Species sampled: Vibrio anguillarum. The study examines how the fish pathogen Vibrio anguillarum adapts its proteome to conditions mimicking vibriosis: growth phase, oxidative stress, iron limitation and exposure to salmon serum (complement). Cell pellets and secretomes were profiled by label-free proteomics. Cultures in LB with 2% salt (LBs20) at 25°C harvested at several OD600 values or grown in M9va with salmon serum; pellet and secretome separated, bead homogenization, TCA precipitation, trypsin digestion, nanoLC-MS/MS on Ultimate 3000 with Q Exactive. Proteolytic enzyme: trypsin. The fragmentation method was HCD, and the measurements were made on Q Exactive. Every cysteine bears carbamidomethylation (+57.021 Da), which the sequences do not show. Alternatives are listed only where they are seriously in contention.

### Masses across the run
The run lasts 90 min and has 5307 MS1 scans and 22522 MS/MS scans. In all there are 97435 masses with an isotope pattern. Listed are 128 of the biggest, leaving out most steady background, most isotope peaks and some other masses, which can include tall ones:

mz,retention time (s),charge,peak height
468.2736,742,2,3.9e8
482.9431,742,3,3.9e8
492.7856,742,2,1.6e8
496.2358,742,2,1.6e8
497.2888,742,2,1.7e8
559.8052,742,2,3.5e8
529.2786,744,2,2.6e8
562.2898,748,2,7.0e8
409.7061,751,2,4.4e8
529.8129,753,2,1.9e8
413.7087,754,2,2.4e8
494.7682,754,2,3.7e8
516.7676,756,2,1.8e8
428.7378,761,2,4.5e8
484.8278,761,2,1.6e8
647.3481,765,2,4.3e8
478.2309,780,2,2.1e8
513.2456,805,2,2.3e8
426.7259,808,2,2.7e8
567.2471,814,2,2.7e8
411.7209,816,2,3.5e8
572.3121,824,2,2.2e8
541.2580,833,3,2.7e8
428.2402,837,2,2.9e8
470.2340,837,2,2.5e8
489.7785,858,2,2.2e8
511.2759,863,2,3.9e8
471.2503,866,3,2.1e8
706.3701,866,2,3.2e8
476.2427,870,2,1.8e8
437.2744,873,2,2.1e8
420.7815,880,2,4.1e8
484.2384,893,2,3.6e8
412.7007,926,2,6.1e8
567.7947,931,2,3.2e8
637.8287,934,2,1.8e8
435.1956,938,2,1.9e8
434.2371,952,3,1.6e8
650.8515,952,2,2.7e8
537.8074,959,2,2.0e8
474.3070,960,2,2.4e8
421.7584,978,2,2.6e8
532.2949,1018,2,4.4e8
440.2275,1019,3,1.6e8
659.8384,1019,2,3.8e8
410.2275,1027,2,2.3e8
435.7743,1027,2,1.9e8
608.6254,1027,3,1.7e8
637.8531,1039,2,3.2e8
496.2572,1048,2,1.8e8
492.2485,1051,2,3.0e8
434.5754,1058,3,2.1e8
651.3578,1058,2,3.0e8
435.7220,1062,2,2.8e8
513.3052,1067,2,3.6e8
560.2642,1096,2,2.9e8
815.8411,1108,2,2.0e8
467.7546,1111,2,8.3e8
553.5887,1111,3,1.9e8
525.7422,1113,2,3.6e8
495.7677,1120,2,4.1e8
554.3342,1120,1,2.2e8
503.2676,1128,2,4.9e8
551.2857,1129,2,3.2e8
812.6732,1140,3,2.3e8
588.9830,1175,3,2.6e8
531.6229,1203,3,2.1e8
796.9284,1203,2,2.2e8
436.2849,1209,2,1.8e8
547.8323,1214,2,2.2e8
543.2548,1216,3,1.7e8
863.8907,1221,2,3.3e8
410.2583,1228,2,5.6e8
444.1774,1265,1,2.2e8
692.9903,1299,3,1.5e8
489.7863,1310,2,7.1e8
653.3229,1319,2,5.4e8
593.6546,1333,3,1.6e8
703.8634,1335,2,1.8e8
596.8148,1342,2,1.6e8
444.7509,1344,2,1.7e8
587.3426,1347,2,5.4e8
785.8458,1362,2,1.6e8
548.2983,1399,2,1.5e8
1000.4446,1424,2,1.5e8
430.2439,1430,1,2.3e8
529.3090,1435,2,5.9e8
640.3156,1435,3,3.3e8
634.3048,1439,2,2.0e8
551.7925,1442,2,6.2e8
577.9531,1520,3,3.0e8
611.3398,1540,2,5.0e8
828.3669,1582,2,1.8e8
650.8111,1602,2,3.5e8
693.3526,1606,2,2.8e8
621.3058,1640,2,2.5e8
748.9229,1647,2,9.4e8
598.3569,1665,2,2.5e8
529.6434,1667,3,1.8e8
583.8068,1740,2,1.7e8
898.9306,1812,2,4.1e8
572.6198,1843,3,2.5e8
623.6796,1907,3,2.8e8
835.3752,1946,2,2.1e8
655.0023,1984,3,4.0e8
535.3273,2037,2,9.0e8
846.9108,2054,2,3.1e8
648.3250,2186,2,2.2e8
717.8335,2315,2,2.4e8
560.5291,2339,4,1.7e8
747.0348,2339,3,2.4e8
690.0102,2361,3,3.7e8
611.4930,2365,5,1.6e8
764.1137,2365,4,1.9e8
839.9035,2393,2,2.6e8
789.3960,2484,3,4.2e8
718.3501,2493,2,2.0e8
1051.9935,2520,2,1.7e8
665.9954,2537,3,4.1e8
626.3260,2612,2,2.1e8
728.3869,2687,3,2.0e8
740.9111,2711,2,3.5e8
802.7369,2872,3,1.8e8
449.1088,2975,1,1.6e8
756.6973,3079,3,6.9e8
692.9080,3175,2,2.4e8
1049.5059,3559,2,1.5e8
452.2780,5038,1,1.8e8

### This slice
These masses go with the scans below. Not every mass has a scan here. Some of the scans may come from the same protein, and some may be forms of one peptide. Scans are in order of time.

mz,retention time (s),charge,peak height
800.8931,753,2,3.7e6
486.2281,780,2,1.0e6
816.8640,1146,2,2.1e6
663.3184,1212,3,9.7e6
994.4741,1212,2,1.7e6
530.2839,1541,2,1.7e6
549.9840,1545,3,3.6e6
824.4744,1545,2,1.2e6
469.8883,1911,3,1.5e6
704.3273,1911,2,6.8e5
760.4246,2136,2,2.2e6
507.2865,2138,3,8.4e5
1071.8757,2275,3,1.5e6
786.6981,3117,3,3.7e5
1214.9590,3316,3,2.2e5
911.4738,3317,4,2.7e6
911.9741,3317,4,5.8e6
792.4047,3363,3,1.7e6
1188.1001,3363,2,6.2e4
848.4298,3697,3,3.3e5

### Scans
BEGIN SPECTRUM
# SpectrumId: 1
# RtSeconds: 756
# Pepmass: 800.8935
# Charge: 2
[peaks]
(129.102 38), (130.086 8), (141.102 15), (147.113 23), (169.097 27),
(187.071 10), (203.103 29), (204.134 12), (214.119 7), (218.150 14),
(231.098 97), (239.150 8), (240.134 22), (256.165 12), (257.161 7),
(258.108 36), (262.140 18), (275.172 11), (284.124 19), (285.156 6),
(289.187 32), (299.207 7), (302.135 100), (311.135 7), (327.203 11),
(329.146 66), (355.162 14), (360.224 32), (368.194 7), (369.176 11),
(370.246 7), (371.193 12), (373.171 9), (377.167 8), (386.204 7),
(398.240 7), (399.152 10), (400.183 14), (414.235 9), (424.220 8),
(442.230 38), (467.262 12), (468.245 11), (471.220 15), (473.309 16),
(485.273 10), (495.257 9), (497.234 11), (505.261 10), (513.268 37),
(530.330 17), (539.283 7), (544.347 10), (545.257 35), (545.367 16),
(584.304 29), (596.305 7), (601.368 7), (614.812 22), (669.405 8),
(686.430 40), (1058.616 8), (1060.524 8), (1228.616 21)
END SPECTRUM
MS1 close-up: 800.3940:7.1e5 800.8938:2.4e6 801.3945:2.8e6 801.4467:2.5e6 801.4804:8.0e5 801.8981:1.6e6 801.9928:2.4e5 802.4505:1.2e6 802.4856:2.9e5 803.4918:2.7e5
Interpreted peaks: 147.113 (y1 +K), 204.134 (y2 +G), 275.172 (y3 +A), 505.261 (y5 +TE), 1060.524 (y10), 1228.616 (y12 +PA), 614.812 (y12^2+), 231.098 (b2 +TE), 302.135 (b3 +A), 373.171 (b4 +A), 129.102 (y1-H2O), 130.086 (y1-NH3), 257.161 (y3-H2O), 386.204 (y4-H2O), 284.124 (b3-H2O), 355.162 (b4-H2O), 203.103 (a2), 240.134 (internal-AAP), 258.108 (internal-EAG), 311.135 (internal-AEQ-H2O), 329.146 (internal-AEQ), 369.176 (internal-EAAP), 400.183 (internal-AAEQ), 497.234 (internal-PAAEQ), 596.305 (internal-PAAEQV)
Suggested sequence: TEAAPAAEQVQTEAGK - secure

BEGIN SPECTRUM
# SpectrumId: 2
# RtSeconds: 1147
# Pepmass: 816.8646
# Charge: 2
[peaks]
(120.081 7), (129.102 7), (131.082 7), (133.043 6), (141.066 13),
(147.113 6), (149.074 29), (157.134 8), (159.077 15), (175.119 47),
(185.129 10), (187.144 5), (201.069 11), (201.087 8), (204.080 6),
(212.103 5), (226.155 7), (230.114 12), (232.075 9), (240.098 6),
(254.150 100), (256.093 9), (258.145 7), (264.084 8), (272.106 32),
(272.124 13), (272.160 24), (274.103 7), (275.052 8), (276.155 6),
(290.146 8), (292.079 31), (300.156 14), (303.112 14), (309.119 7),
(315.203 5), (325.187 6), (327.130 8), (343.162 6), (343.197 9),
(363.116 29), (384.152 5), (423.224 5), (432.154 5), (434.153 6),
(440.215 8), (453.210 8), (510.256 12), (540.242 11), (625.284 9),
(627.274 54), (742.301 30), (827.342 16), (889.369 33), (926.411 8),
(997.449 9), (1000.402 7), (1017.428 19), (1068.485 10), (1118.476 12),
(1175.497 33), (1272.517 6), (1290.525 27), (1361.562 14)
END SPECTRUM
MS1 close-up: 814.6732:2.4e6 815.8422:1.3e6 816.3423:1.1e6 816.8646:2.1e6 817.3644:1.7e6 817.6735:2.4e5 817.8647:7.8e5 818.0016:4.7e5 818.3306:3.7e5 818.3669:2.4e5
Interpreted peaks: 175.119 (y1 +R), 290.146 (y2 +D), 453.210 (y3 +Y), 540.242 (y4 +S), 627.274 (y5 +S), 742.301 (y6 +D), 889.369 (y7 +F), 1017.428 (y8 +Q), 1118.476 (y9 +T), 1175.497 (y10 +G), 1290.525 (y11 +D), 1361.562 (y12 +A), 159.077 (b2 +GT), 272.160 (b3 +L), 343.197 (b4 +A), 1000.402 (y8-NH3), 1272.517 (y11-H2O), 141.066 (b2-H2O), 254.150 (b3-H2O), 325.187 (b4-H2O), 440.215 (b5-H2O), 131.082 (a2), 315.203 (a4), 157.134 (internal-LA-CO), 185.129 (internal-LA), 212.103 (internal-TQ-H2O), 230.114 (internal-TQ), 256.093 (internal-DGT-H2O), 274.103 (internal-DGT), 300.156 (internal-LAD), 120.081 (immonium F)
Suggested sequence: GTLADGTQFDSSYDR - secure
Looks chimeric with: MCAAEAAVSDDSFEK (2+, m/z 815.84): 147.113 (y1), 276.155 (y2), 292.079 (b2), 363.116 (b3), 423.224 (y3), 434.153 (b4), 510.256 (y4), 625.284 (y5), 827.342 (y7), 926.411 (y8), 997.449 (y9), 1068.485 (y10)

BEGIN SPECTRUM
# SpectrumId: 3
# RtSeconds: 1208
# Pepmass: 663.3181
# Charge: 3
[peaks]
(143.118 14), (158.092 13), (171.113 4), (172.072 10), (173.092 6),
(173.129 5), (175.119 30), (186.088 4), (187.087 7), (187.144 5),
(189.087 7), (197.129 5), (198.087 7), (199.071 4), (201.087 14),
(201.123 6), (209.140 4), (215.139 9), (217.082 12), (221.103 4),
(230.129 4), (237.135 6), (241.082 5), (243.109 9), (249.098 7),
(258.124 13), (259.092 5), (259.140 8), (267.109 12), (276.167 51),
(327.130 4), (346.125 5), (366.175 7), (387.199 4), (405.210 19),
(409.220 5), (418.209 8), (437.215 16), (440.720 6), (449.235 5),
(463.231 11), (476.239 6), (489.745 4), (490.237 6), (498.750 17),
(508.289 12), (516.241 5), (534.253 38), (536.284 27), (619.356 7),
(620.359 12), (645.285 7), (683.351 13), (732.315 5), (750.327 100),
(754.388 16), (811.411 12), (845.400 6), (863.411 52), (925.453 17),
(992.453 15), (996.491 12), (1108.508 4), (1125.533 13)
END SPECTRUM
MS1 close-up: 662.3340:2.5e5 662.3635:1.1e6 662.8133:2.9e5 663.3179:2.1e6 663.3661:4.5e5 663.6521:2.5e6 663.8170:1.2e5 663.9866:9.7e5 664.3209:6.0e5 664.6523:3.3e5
Interpreted peaks: 175.119 (y1 +R), 276.167 (y2 +T), 405.210 (y3 +E), 534.253 (y4 +E), 750.327 (y6 +SE), 863.411 (y7 +L), 992.453 (y8 +E), 171.113 (b2 +GI), 437.215 (b4 +EH), 536.284 (b5 +V), 683.351 (b6 +F), 754.388 (b7 +A), 811.411 (b8 +G), 925.453 (b9 +N), 463.231 (b9^2+), 996.491 (b10 +A), 498.750 (b10^2+), 1125.533 (b11 +E), 158.092 (y1-NH3), 259.140 (y2-NH3), 387.199 (y3-H2O), 516.241 (y4-H2O), 645.285 (y5-H2O), 732.315 (y6-H2O), 845.400 (y7-H2O), 489.745 (b10-H2O^2+), 490.237 (b10-NH3^2+), 1108.508 (b11-NH3), 143.118 (a2), 409.220 (a4), 508.289 (a5), 172.072 (internal-GN), 173.092 (internal-AE-CO), 173.129 (internal-LS-CO), 186.088 (internal-NA), 189.087 (internal-SE-CO), 199.071 (internal-SE-H2O), 201.087 (internal-AE), 201.123 (internal-LS), 209.140 (internal-HV-CO), 217.082 (internal-SE), 237.135 (internal-HV), 241.082 (internal-EE-H2O), 243.109 (internal-AGN), 249.098 (internal-EH-H2O), 259.092 (internal-EE), 267.109 (internal-EH), 346.125 (internal-SEE), 366.175 (internal-EHV)
Suggested sequence: GIEHVFAGNAELSEEETR - secure

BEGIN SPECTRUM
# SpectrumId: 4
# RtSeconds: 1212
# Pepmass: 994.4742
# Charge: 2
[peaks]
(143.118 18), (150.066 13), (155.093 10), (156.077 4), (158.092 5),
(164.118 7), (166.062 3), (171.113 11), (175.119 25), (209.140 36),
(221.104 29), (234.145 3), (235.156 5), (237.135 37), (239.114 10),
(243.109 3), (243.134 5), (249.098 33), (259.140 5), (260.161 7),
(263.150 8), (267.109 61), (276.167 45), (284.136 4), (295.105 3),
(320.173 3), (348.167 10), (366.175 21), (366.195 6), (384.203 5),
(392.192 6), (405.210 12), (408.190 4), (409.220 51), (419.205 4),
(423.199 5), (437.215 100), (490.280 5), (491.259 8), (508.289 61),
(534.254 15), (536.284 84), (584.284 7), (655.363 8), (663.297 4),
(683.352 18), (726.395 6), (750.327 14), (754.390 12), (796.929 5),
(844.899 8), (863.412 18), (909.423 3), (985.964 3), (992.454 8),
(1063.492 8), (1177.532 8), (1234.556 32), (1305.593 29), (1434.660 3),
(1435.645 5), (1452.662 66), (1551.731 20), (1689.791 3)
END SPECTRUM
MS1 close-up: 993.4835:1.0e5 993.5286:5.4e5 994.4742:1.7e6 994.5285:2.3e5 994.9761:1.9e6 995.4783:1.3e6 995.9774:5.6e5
Same neutral mass as scan 3, at another charge and at about the same time. Shared peaks include scan 3's b7, y1, y2, y3, y4, y6, y7 and y8.
Interpreted peaks: 175.119 (y1 +R), 276.167 (y2 +T), 405.210 (y3 +E), 534.254 (y4 +E), 663.297 (y5 +E), 750.327 (y6 +S), 863.412 (y7 +L), 992.454 (y8 +E), 1063.492 (y9 +A), 1177.532 (y10 +N), 1234.556 (y11 +G), 1305.593 (y12 +A), 1452.662 (y13 +F), 1551.731 (y14 +V), 844.899 (y15^2+ +H), 909.423 (y16^2+ +E), 171.113 (b2 +GI), 437.215 (b4 +EH), 536.284 (b5 +V), 683.352 (b6 +F), 754.390 (b7 +A), 158.092 (y1-NH3), 259.140 (y2-NH3), 1434.660 (y13-H2O), 1435.645 (y13-NH3), 419.205 (b4-H2O), 143.118 (a2), 409.220 (a4), 508.289 (a5), 726.395 (a7), 985.964 (p-NH3^2+), 209.140 (internal-HV-CO), 237.135 (internal-HV), 239.114 (internal-EH-CO), 243.109 (internal-AGN), 243.134 (internal-IE), 249.098 (internal-EH-H2O), 267.109 (internal-EH), 348.167 (internal-EHV-H2O), 366.175 (internal-EHV), 384.203 (internal-HVF)
Suggested sequence: GIEHVFAGNAELSEEETR - secure

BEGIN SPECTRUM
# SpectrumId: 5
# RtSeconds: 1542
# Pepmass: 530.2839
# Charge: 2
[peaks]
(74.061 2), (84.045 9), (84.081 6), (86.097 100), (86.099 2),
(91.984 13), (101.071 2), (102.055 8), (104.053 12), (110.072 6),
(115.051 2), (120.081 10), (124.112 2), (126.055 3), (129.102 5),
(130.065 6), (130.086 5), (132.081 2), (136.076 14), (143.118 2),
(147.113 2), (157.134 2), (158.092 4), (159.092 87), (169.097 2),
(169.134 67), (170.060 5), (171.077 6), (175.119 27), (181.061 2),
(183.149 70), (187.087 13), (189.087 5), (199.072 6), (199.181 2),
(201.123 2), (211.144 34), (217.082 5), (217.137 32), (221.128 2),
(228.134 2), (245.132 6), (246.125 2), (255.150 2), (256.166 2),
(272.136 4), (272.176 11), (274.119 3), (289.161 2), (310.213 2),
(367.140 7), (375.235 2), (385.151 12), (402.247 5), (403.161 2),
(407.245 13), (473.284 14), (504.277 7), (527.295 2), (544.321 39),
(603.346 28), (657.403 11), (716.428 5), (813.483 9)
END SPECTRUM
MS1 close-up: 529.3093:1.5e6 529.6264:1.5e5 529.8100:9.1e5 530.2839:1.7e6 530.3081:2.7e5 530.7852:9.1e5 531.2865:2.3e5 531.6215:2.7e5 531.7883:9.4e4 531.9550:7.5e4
Interpreted peaks: 175.119 (y1 +R), 289.161 (y2 +N), 402.247 (y3 +I), 473.284 (y4 +A), 544.321 (y5 +A), 657.403 (y6 +I), 217.082 (b2 +ES), 403.161 (b3 +W), 158.092 (y1-NH3), 272.136 (y2-NH3), 527.295 (y5-NH3), 199.072 (b2-H2O), 385.151 (b3-H2O), 102.055 (a1), 189.087 (a2), 228.134 (internal-IN), 246.125 (internal-SW-CO), 256.166 (internal-IAA), 274.119 (internal-SW), 84.045 (immonium E-H2O), 86.097 (immonium L/I), 159.092 (immonium W)
Suggested sequence: ESWIAAINR - secure
Looks chimeric with: LMPIVETVR (2+, m/z 529.31): 245.132 (b2), 375.235 (y3), 504.277 (y4), 603.346 (y5), 716.428 (y6), 813.483 (y7)

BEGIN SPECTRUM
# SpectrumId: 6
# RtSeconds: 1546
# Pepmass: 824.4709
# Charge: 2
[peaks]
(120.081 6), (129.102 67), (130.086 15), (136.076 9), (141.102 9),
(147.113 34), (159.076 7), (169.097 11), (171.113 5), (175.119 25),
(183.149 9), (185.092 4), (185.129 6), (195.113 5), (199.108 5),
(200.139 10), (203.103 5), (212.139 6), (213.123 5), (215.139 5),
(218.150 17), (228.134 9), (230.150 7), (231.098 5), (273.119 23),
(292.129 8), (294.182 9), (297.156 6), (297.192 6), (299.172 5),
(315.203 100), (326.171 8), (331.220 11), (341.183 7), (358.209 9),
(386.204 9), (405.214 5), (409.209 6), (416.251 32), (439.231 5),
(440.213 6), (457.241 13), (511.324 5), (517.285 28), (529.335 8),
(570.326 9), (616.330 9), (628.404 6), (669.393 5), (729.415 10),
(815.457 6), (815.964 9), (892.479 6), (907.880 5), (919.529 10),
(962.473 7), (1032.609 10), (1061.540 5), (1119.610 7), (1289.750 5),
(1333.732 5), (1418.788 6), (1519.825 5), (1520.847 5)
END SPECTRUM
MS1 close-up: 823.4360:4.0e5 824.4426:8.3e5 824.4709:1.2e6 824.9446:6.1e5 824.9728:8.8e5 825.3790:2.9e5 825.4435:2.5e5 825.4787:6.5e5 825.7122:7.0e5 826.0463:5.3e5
Interpreted peaks: 147.113 (y1 +K), 218.150 (y2 +A), 315.203 (y3 +P), 416.251 (y4 +T), 529.335 (y5 +L), 628.404 (y6 +V), 919.529 (y8 +YQ), 1032.609 (y9 +L), 1289.750 (y12 +SGL), 1418.788 (y13 +E), 1519.825 (y14 +T), 230.150 (b2 +KT), 616.330 (b6), 729.415 (b7 +L), 892.479 (b8 +Y), 1119.610 (b10 +QV), 1333.732 (b12 +LT), 129.102 (y1-H2O), 130.086 (y1-NH3), 200.139 (y2-H2O), 297.192 (y3-H2O), 511.324 (y5-H2O), 212.139 (b2-H2O), 213.123 (b2-NH3), 341.183 (b3-H2O), 815.457 (p-H2O^2+), 815.964 (p-NH3^2+), 141.102 (internal-PA-CO), 169.097 (internal-PA), 171.113 (internal-GL), 199.108 (internal-TP), 203.103 (internal-TE-CO), 215.139 (internal-LT), 228.134 (internal-QV), 231.098 (internal-TE), 292.129 (internal-YQ), 405.214 (internal-LYQ), 136.076 (immonium Y)
Suggested sequence: KTESGLLYQVLTPAK - secure

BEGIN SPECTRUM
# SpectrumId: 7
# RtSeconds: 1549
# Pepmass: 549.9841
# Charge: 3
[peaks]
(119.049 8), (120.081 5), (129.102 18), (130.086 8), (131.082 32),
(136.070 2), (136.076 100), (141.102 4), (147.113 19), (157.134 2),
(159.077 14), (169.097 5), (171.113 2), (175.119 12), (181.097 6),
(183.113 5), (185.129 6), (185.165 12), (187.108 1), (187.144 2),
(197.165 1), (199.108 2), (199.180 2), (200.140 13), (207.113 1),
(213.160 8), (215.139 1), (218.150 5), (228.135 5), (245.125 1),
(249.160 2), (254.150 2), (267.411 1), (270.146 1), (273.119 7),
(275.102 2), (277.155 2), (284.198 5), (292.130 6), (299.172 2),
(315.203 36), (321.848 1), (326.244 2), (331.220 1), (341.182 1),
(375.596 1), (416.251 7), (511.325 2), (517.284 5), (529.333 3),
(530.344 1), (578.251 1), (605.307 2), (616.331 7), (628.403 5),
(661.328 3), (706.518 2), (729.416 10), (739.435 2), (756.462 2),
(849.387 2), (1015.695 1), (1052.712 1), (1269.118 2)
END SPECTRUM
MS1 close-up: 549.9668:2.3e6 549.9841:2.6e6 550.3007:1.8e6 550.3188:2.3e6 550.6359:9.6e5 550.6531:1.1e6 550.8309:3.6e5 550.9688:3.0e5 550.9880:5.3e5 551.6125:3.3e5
Same neutral mass as scan 6, in a different charge state and at about the same time. The peaks in common include scan 6's b6, b7, y1, y2, y3, y4, y5 and y6.
Interpreted peaks: 147.113 (y1 +K), 218.150 (y2 +A), 315.203 (y3 +P), 416.251 (y4 +T), 529.333 (y5 +L), 628.403 (y6 +V), 756.462 (y7 +Q), 616.331 (b6), 729.416 (b7 +L), 129.102 (y1-H2O), 130.086 (y1-NH3), 200.140 (y2-H2O), 511.325 (y5-H2O), 739.435 (y7-NH3), 341.182 (b3-H2O), 141.102 (internal-PA-CO), 169.097 (internal-PA), 171.113 (internal-GL), 181.097 (internal-TP-H2O), 185.165 (internal-VL-CO), 187.144 (internal-LT-CO), 199.108 (internal-TP), 213.160 (internal-VL), 215.139 (internal-LT), 228.135 (internal-QV), 249.160 (internal-LY-CO), 270.146 (internal-TPA), 277.155 (internal-LY), 284.198 (internal-GLL), 292.130 (internal-YQ), 136.076 (immonium Y)
Suggested sequence: KTESGLLYQVLTPAK - secure

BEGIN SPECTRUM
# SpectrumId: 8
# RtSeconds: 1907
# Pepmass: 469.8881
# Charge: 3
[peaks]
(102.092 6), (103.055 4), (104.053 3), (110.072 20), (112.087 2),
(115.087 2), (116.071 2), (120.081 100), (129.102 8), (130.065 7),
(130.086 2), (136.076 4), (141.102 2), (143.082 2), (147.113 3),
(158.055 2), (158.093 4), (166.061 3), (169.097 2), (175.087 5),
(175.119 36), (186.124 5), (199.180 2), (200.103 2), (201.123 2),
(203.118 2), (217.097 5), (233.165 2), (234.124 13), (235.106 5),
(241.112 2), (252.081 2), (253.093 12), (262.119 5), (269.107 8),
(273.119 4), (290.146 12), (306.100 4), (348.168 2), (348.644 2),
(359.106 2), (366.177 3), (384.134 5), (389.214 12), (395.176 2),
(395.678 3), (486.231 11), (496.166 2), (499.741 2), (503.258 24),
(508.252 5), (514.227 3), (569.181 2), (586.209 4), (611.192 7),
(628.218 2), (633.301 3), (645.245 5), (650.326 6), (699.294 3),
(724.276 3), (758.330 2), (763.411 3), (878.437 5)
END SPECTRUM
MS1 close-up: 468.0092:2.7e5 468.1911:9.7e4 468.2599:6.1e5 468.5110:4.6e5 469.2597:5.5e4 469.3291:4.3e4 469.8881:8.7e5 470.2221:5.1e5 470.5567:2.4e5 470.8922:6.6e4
Interpreted peaks: 175.119 (y1 +R), 290.146 (y2 +D), 389.214 (y3 +V), 503.258 (y4 +N), 650.326 (y5 +F), 763.411 (y6 +L), 878.437 (y7 +D), 508.252 (y8^2+ +H), 262.119 (b2 +NF), 645.245 (b5 +MHD), 758.330 (b6 +L), 158.093 (y1-NH3), 273.119 (y2-NH3), 486.231 (y4-NH3), 633.301 (y5-NH3), 499.741 (y8-NH3^2+), 628.218 (b5-NH3), 234.124 (a2), 241.112 (internal-MH-CO), 253.093 (internal-HD), 269.107 (internal-MH), 366.177 (internal-HDL), 384.134 (internal-MHD), 104.053 (immonium M), 110.072 (immonium H), 112.087 (immonium R-NH3), 120.081 (immonium F)
Suggested sequence: NFMHDLFNVDR - secure

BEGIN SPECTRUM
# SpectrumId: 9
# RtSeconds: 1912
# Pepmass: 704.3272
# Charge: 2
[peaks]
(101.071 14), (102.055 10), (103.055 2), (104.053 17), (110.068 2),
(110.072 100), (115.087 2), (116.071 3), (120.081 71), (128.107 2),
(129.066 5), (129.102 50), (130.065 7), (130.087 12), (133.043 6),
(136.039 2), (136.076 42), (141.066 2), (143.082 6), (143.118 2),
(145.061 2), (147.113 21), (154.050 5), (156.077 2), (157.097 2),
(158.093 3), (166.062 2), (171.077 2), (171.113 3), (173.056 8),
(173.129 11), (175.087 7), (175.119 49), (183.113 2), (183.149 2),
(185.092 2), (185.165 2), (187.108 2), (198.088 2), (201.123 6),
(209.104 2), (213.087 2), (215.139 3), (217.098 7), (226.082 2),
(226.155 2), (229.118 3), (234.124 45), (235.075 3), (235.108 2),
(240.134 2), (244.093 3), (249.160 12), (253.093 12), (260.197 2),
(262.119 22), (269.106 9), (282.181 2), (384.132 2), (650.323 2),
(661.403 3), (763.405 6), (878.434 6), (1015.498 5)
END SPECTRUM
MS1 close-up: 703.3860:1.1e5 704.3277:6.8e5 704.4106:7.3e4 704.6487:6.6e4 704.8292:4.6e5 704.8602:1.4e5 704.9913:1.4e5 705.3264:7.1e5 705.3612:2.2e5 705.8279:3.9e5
The same neutral mass as scan 8, in a different charge state and at about the same time. Shared peaks include scan 8's b2, y1, y5, y6 and y7.
Interpreted peaks: 175.119 (y1 +R), 650.323 (y5), 763.405 (y6 +L), 878.434 (y7 +D), 1015.498 (y8 +H), 262.119 (b2 +NF), 158.093 (y1-NH3), 234.124 (a2), 201.123 (internal-DL-CO), 229.118 (internal-DL), 253.093 (internal-HD), 269.106 (internal-MH), 384.132 (internal-MHD), 104.053 (immonium M), 110.072 (immonium H), 120.081 (immonium F)
Suggested sequence: NFMHDLFNVDR - secure

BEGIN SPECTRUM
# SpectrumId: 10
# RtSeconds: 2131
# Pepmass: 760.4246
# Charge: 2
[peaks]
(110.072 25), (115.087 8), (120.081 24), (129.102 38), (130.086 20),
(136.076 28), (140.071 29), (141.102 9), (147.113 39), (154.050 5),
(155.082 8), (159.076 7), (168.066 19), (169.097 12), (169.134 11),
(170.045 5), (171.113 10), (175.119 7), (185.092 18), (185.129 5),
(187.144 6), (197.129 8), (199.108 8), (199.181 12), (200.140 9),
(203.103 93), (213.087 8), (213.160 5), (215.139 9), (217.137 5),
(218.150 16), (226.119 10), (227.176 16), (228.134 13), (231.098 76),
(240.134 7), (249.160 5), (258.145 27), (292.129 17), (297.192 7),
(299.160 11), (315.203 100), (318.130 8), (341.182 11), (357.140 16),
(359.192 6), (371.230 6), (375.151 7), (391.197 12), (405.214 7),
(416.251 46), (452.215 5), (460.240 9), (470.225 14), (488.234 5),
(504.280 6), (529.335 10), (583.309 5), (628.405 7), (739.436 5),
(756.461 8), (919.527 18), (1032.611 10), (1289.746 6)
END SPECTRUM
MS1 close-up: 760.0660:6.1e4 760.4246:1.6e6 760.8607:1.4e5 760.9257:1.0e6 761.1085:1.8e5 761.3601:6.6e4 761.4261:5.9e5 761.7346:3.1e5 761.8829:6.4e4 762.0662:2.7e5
Against scan 6, this peptide measures about 128.09 Da lighter. Recurring here: that scan's y2, y3, y4, y5, y6, y8, y9 and y12. Moved by the same mass: that scan's b6 to 488.234 (b5 here).
Interpreted peaks: 147.113 (y1 +K), 218.150 (y2 +A), 315.203 (y3 +P), 416.251 (y4 +T), 529.335 (y5 +L), 628.405 (y6 +V), 756.461 (y7 +Q), 919.527 (y8 +Y), 1032.611 (y9 +L), 1289.746 (y12 +SGL), 231.098 (b2 +TE), 318.130 (b3 +S), 375.151 (b4 +G), 488.234 (b5 +L), 129.102 (y1-H2O), 130.086 (y1-NH3), 200.140 (y2-H2O), 297.192 (y3-H2O), 739.436 (y7-NH3), 213.087 (b2-H2O), 357.140 (b4-H2O), 470.225 (b5-H2O), 583.309 (b6-H2O), 203.103 (a2), 460.240 (a5), 141.102 (internal-PA-CO), 169.097 (internal-PA), 171.113 (internal-GL), 187.144 (internal-LT-CO), 197.129 (internal-LT-H2O), 199.108 (internal-TP), 199.181 (internal-LL-CO), 213.160 (internal-VL), 215.139 (internal-LT), 227.176 (internal-LL), 228.134 (internal-QV), 240.134 (internal-SGL-H2O), 258.145 (internal-SGL), 292.129 (internal-YQ), 371.230 (internal-SGLL), 391.197 (internal-YQV), 405.214 (internal-LYQ), 504.280 (internal-LYQV), 136.076 (immonium Y)
Suggested sequence: TESGLLYQVLTPAK - secure

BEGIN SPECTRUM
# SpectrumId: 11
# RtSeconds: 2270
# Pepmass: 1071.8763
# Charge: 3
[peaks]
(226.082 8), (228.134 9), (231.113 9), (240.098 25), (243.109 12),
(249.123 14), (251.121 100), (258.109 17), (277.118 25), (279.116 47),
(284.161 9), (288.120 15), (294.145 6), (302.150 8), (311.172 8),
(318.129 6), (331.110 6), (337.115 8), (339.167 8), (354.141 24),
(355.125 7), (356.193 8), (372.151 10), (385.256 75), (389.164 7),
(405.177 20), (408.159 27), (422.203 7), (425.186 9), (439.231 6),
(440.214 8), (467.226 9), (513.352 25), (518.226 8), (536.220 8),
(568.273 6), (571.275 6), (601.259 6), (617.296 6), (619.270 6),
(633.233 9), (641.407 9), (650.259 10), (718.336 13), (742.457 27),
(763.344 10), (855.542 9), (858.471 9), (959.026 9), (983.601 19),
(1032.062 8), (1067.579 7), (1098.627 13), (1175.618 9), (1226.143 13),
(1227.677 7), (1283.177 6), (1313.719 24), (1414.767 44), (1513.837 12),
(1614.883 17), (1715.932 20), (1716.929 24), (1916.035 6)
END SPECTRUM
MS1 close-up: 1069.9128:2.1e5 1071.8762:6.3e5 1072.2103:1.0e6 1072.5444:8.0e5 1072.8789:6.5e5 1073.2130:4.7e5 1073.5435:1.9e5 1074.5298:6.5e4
Interpreted peaks: 385.256 (y3 +PLR), 513.352 (y4 +K), 641.407 (y5 +Q), 742.457 (y6 +T), 855.542 (y7 +I), 983.601 (y8 +Q), 1098.627 (y9 +D), 1313.719 (y11 +SQ), 1414.767 (y12 +T), 1513.837 (y13 +V), 1614.883 (y14 +T), 1715.932 (y15 +T), 858.471 (y15^2+), 1916.035 (y17 +TV), 1032.062 (y18^2+ +F), 1067.579 (y19^2+ +A), 1175.618 (y21^2+ +SE), 1226.143 (y22^2+ +T), 279.116 (b2 +MF), 408.159 (b3 +E), 536.220 (b4 +Q), 650.259 (b5 +N), 763.344 (b6 +L), 633.233 (b5-NH3), 251.121 (a2), 228.134 (internal-NL), 231.113 (internal-FT-H2O), 240.098 (internal-EQ-H2O), 243.109 (internal-QN), 249.123 (internal-FT), 258.109 (internal-EQ), 277.118 (internal-FE), 288.120 (internal-SEA), 318.129 (internal-TSE), 354.141 (internal-EQN-H2O), 356.193 (internal-QNL), 372.151 (internal-EQN), 389.164 (internal-TSEA), 405.177 (internal-FEQ), 1716.929 (y15 M+1)
Suggested sequence: MFEQNLTSEAFTVTTVTSQDQITQKPLR - secure

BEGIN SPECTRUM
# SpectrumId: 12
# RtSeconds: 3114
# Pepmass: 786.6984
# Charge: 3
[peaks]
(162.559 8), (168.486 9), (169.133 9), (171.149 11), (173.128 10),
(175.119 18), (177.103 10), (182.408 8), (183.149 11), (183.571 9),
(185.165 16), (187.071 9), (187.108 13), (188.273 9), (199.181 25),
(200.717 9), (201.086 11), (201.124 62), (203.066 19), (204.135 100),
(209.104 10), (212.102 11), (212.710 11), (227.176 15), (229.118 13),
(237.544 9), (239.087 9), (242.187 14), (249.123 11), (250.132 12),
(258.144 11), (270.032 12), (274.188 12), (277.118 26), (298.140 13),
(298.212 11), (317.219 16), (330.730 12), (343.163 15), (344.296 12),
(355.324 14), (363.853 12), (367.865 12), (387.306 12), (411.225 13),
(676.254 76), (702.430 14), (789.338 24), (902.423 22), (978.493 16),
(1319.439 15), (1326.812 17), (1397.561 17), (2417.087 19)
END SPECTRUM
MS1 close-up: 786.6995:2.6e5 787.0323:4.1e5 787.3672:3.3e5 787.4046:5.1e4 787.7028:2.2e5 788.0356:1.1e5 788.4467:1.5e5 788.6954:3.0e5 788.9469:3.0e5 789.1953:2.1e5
Interpreted peaks: 204.135 (y2 +KG), 317.219 (y3 +L), 978.493 (y9), 676.254 (b6), 789.338 (b7 +L), 902.423 (b8 +L), 187.108 (y2-NH3), 343.163 (internal-DLN)
Suggested sequence: SRSDDDLLSDFEGFDLNDLKG - probable

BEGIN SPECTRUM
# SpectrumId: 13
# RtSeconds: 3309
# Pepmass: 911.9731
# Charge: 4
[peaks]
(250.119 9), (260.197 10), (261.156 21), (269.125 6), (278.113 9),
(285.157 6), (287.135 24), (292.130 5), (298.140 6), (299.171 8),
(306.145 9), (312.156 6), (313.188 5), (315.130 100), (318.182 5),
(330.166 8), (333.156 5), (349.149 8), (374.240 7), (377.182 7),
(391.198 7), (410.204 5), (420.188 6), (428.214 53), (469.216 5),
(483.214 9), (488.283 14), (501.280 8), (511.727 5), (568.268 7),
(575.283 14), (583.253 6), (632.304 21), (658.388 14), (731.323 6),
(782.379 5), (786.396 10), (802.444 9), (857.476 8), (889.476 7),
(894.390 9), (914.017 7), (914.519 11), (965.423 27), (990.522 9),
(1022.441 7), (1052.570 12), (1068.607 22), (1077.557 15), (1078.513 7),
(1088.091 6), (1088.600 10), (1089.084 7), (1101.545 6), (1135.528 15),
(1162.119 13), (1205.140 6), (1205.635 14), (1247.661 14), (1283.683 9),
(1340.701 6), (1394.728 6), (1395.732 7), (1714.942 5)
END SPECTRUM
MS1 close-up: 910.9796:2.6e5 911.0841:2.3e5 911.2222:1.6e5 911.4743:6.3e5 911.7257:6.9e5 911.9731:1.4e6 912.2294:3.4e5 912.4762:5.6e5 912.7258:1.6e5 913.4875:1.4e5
Interpreted peaks: 261.156 (y2 +NK), 374.240 (y3 +L), 488.283 (y4 +N), 658.388 (y6 +GI), 1068.607 (y10), 857.476 (y16^2+), 914.017 (y17^2+ +L), 1052.570 (y19^2+ +NY), 1088.091 (y20^2+ +A), 1205.140 (y22^2+ +SF), 731.323 (b7), 894.390 (b8 +Y), 965.423 (b9 +A), 483.214 (b9^2+), 1078.513 (b10 +I), 1135.528 (b11 +G), 568.268 (b11^2+), 285.157 (internal-GIN), 298.140 (internal-PAE), 306.145 (internal-AAY), 312.156 (internal-SIE-H2O), 330.166 (internal-SIE), 333.156 (internal-FAN), 349.149 (internal-ANY), 377.182 (internal-AAYA), 391.198 (internal-NYL), 420.188 (internal-SFAN), 914.519 (y17^2+ M+1), 1088.600 (y20^2+ M+1), 1205.635 (y22^2+ M+1)
Suggested sequence: TEDDKAAYAIGVSFANYLSTSIEKPAEIGINLNK via the M+2 peak - probable

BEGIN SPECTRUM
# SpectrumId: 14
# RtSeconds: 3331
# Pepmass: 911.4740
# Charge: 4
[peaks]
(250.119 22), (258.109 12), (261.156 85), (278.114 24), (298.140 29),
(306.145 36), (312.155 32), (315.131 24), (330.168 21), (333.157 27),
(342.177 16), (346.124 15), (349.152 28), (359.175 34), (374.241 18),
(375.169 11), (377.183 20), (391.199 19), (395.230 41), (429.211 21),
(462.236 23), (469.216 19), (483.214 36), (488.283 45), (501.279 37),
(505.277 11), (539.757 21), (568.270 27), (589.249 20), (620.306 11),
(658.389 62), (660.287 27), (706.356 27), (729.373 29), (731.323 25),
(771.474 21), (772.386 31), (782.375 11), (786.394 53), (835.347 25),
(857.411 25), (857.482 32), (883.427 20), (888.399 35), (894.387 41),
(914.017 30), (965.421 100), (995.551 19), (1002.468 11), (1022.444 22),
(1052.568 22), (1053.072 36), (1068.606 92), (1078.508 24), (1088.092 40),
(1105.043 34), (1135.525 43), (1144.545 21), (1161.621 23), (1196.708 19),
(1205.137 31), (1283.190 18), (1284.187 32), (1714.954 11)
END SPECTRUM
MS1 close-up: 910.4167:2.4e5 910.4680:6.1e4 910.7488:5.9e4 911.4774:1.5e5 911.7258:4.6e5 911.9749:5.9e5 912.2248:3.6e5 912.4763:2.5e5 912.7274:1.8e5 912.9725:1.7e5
Interpreted peaks: 261.156 (y2 +NK), 374.241 (y3 +L), 488.283 (y4 +N), 658.389 (y6 +GI), 771.474 (y7 +I), 1068.606 (y10 +PAE), 1196.708 (y11 +K), 857.482 (y16^2+), 914.017 (y17^2+ +L), 995.551 (y18^2+ +Y), 1052.568 (y19^2+ +N), 1088.092 (y20^2+ +A), 1161.621 (y21^2+ +F), 1205.137 (y22^2+ +S), 1283.190 (y24^2+ +GV), 346.124 (b3 +TED), 589.249 (b5 +DK), 660.287 (b6 +A), 731.323 (b7 +A), 894.387 (b8 +Y), 965.421 (b9 +A), 483.214 (b9^2+), 1078.508 (b10 +I), 539.757 (b10^2+), 1135.525 (b11 +G), 568.270 (b11^2+), 250.119 (internal-NY-CO), 278.114 (internal-NY), 298.140 (internal-PAE), 306.145 (internal-AAY), 312.155 (internal-SIE-H2O), 330.168 (internal-SIE), 333.157 (internal-FAN), 342.177 (internal-NLN), 349.152 (internal-ANY), 377.183 (internal-AAYA), 391.199 (internal-NYL), 462.236 (internal-ANYL), 1053.072 (y19^2+ M+1)
Suggested sequence: TEDDKAAYAIGVSFANYLSTSIEKPAEIGINLNK - secure

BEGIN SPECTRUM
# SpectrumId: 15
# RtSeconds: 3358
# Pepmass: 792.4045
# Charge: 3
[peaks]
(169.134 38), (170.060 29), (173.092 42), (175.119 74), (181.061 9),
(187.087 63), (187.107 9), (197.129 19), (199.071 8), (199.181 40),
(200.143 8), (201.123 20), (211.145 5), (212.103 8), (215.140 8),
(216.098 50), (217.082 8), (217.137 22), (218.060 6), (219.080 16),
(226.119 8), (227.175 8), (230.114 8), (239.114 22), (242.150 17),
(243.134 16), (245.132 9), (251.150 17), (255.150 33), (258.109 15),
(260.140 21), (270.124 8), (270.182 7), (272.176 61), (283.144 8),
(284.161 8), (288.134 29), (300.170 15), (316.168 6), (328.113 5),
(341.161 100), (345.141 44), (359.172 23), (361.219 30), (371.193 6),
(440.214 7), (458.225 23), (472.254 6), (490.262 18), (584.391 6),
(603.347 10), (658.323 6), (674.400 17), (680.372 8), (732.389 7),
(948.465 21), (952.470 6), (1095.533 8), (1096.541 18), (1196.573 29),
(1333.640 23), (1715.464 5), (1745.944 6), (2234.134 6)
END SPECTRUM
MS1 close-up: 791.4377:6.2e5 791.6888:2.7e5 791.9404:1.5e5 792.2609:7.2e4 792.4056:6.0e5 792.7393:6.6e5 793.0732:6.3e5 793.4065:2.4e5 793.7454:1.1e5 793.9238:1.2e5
Interpreted peaks: 175.119 (y1 +R), 361.219 (y3 +SV), 490.262 (y4 +E), 603.347 (y5 +I), 732.389 (y6 +E), 948.465 (y8 +SE), 1095.533 (y9 +F), 1196.573 (y10 +T), 1333.640 (y11 +H), 952.470 (y16^2+), 173.092 (b2 +AT), 359.172 (b3 +W), 472.254 (b4 +L), 658.323 (y11-H2O^2+), 341.161 (b3-H2O), 345.141 (internal-SQE), 371.193 (internal-QEL), 458.225 (internal-LSQE)
Suggested sequence: ATWLSQELLHTFSEEIESVR - secure

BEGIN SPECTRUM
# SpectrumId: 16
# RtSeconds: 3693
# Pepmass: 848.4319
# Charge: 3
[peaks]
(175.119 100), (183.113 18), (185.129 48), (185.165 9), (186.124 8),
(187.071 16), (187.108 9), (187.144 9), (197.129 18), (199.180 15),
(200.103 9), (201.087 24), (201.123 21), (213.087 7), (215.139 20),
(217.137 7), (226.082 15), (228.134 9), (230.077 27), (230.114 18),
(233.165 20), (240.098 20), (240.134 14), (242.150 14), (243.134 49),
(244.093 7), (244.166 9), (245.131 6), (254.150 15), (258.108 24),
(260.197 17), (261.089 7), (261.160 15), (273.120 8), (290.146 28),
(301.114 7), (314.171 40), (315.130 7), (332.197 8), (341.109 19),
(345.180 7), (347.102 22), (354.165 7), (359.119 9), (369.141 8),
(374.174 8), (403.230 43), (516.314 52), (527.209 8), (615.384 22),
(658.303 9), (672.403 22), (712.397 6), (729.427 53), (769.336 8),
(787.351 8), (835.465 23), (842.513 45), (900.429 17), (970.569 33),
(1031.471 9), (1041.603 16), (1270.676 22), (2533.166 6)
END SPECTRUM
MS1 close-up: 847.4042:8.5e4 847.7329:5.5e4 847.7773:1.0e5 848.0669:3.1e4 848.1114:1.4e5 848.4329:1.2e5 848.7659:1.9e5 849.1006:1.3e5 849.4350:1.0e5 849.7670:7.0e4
Interpreted peaks: 175.119 (y1 +R), 290.146 (y2 +D), 403.230 (y3 +L), 516.314 (y4 +L), 615.384 (y5 +V), 729.427 (y6 +N), 842.513 (y7 +L), 970.569 (y8 +Q), 1041.603 (y9 +A), 1270.676 (y11 +ND), 201.123 (b2 +LS), 658.303 (b6), 900.429 (b8 +LE), 1031.471 (b9 +M), 273.120 (y2-NH3), 712.397 (y6-NH3), 183.113 (b2-H2O), 254.150 (b3-H2O), 244.166 (a3), 187.071 (internal-DA), 200.103 (internal-AQ), 201.087 (internal-AE), 215.139 (internal-EL-CO), 217.137 (internal-ML-CO), 226.082 (internal-EN-H2O), 228.134 (internal-LN), 230.077 (internal-ND), 230.114 (internal-EQ-CO), 240.098 (internal-EQ-H2O), 242.150 (internal-QL), 243.134 (internal-EL), 244.093 (internal-EN), 245.131 (internal-ML), 258.108 (internal-EQ), 261.089 (internal-EM), 301.114 (internal-NDA), 315.130 (internal-DAQ), 341.109 (internal-END-H2O), 359.119 (internal-END), 374.174 (internal-LEM)
Suggested sequence: LSAEQELEMLENDAQLNVLLDR - secure

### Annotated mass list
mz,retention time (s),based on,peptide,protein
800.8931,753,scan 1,TEAAPAAEQVQTEAGK,Peptidyl-prolyl cis-trans isomerase (A0AAW4ALR7)
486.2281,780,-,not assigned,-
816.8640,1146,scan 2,GTLADGTQFDSSYDR,Peptidyl-prolyl cis-trans isomerase (A0AAW4ALR7)
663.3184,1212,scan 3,GIEHVFAGNAELSEEETR,Peptidyl-prolyl cis-trans isomerase (A0AAW4ALR7)
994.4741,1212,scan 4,GIEHVFAGNAELSEEETR,Peptidyl-prolyl cis-trans isomerase (A0AAW4ALR7)
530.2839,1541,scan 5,ESWIAAINR,bamD
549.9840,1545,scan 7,KTESGLLYQVLTPAK,Peptidyl-prolyl cis-trans isomerase (A0AAW4ALR7)
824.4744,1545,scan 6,KTESGLLYQVLTPAK,Peptidyl-prolyl cis-trans isomerase (A0AAW4ALR7)
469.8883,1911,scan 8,NFMHDLFNVDR,bamD
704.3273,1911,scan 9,NFMHDLFNVDR,bamD
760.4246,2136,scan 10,TESGLLYQVLTPAK,Peptidyl-prolyl cis-trans isomerase (A0AAW4ALR7)
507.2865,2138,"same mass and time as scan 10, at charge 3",TESGLLYQVLTPAK,Peptidyl-prolyl cis-trans isomerase (A0AAW4ALR7)
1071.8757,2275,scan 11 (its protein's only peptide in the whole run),MFEQNLTSEAFTVTTVTSQDQITQKPLR,fis (rests on one peptide)
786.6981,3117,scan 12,SRSDDDLLSDFEGFDLNDLKG,yihI
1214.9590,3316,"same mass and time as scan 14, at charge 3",TEDDKAAYAIGVSFANYLSTSIEKPAEIGINLNK,Peptidyl-prolyl cis-trans isomerase (A0AAW4ALR7)
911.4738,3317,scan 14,TEDDKAAYAIGVSFANYLSTSIEKPAEIGINLNK,Peptidyl-prolyl cis-trans isomerase (A0AAW4ALR7)
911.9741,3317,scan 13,TEDDKAAYAIGVSFANYLSTSIEKPAEIGINLNK via the M+2 peak,Peptidyl-prolyl cis-trans isomerase (A0AAW4ALR7)
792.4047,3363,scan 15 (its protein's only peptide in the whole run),ATWLSQELLHTFSEEIESVR,SelT/SelW/SelH family protein (A0AAW4AGV7) (rests on one peptide)
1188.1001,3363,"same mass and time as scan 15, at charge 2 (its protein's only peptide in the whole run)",ATWLSQELLHTFSEEIESVR,SelT/SelW/SelH family protein (A0AAW4AGV7) (rests on one peptide)
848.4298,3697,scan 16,LSAEQELEMLENDAQLNVLLDR,yihI

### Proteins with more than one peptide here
- Scans 1, 2, 3, 4, 6, 7, 10, 13 and 14: 6 peptides of Peptidyl-prolyl cis-trans isomerase (EAY07_10470, A0AAW4ALR7). These scans cover residues 28-43, 49-82, 88-105, 149-163 and 179-193 of its 262 residues.
- Scans 5, 8 and 9: 2 peptides of Outer membrane protein assembly factor BamD (bamD, A0A1Q1I4B3). These scans cover residues 120-130 and 187-195 of its 241 residues.
- Scans 12 and 16: 2 peptides of Der GTPase-activating protein YihI (yihI, A0A191W7E9). These scans cover residues 91-112 and 164-184 of its 184 residues.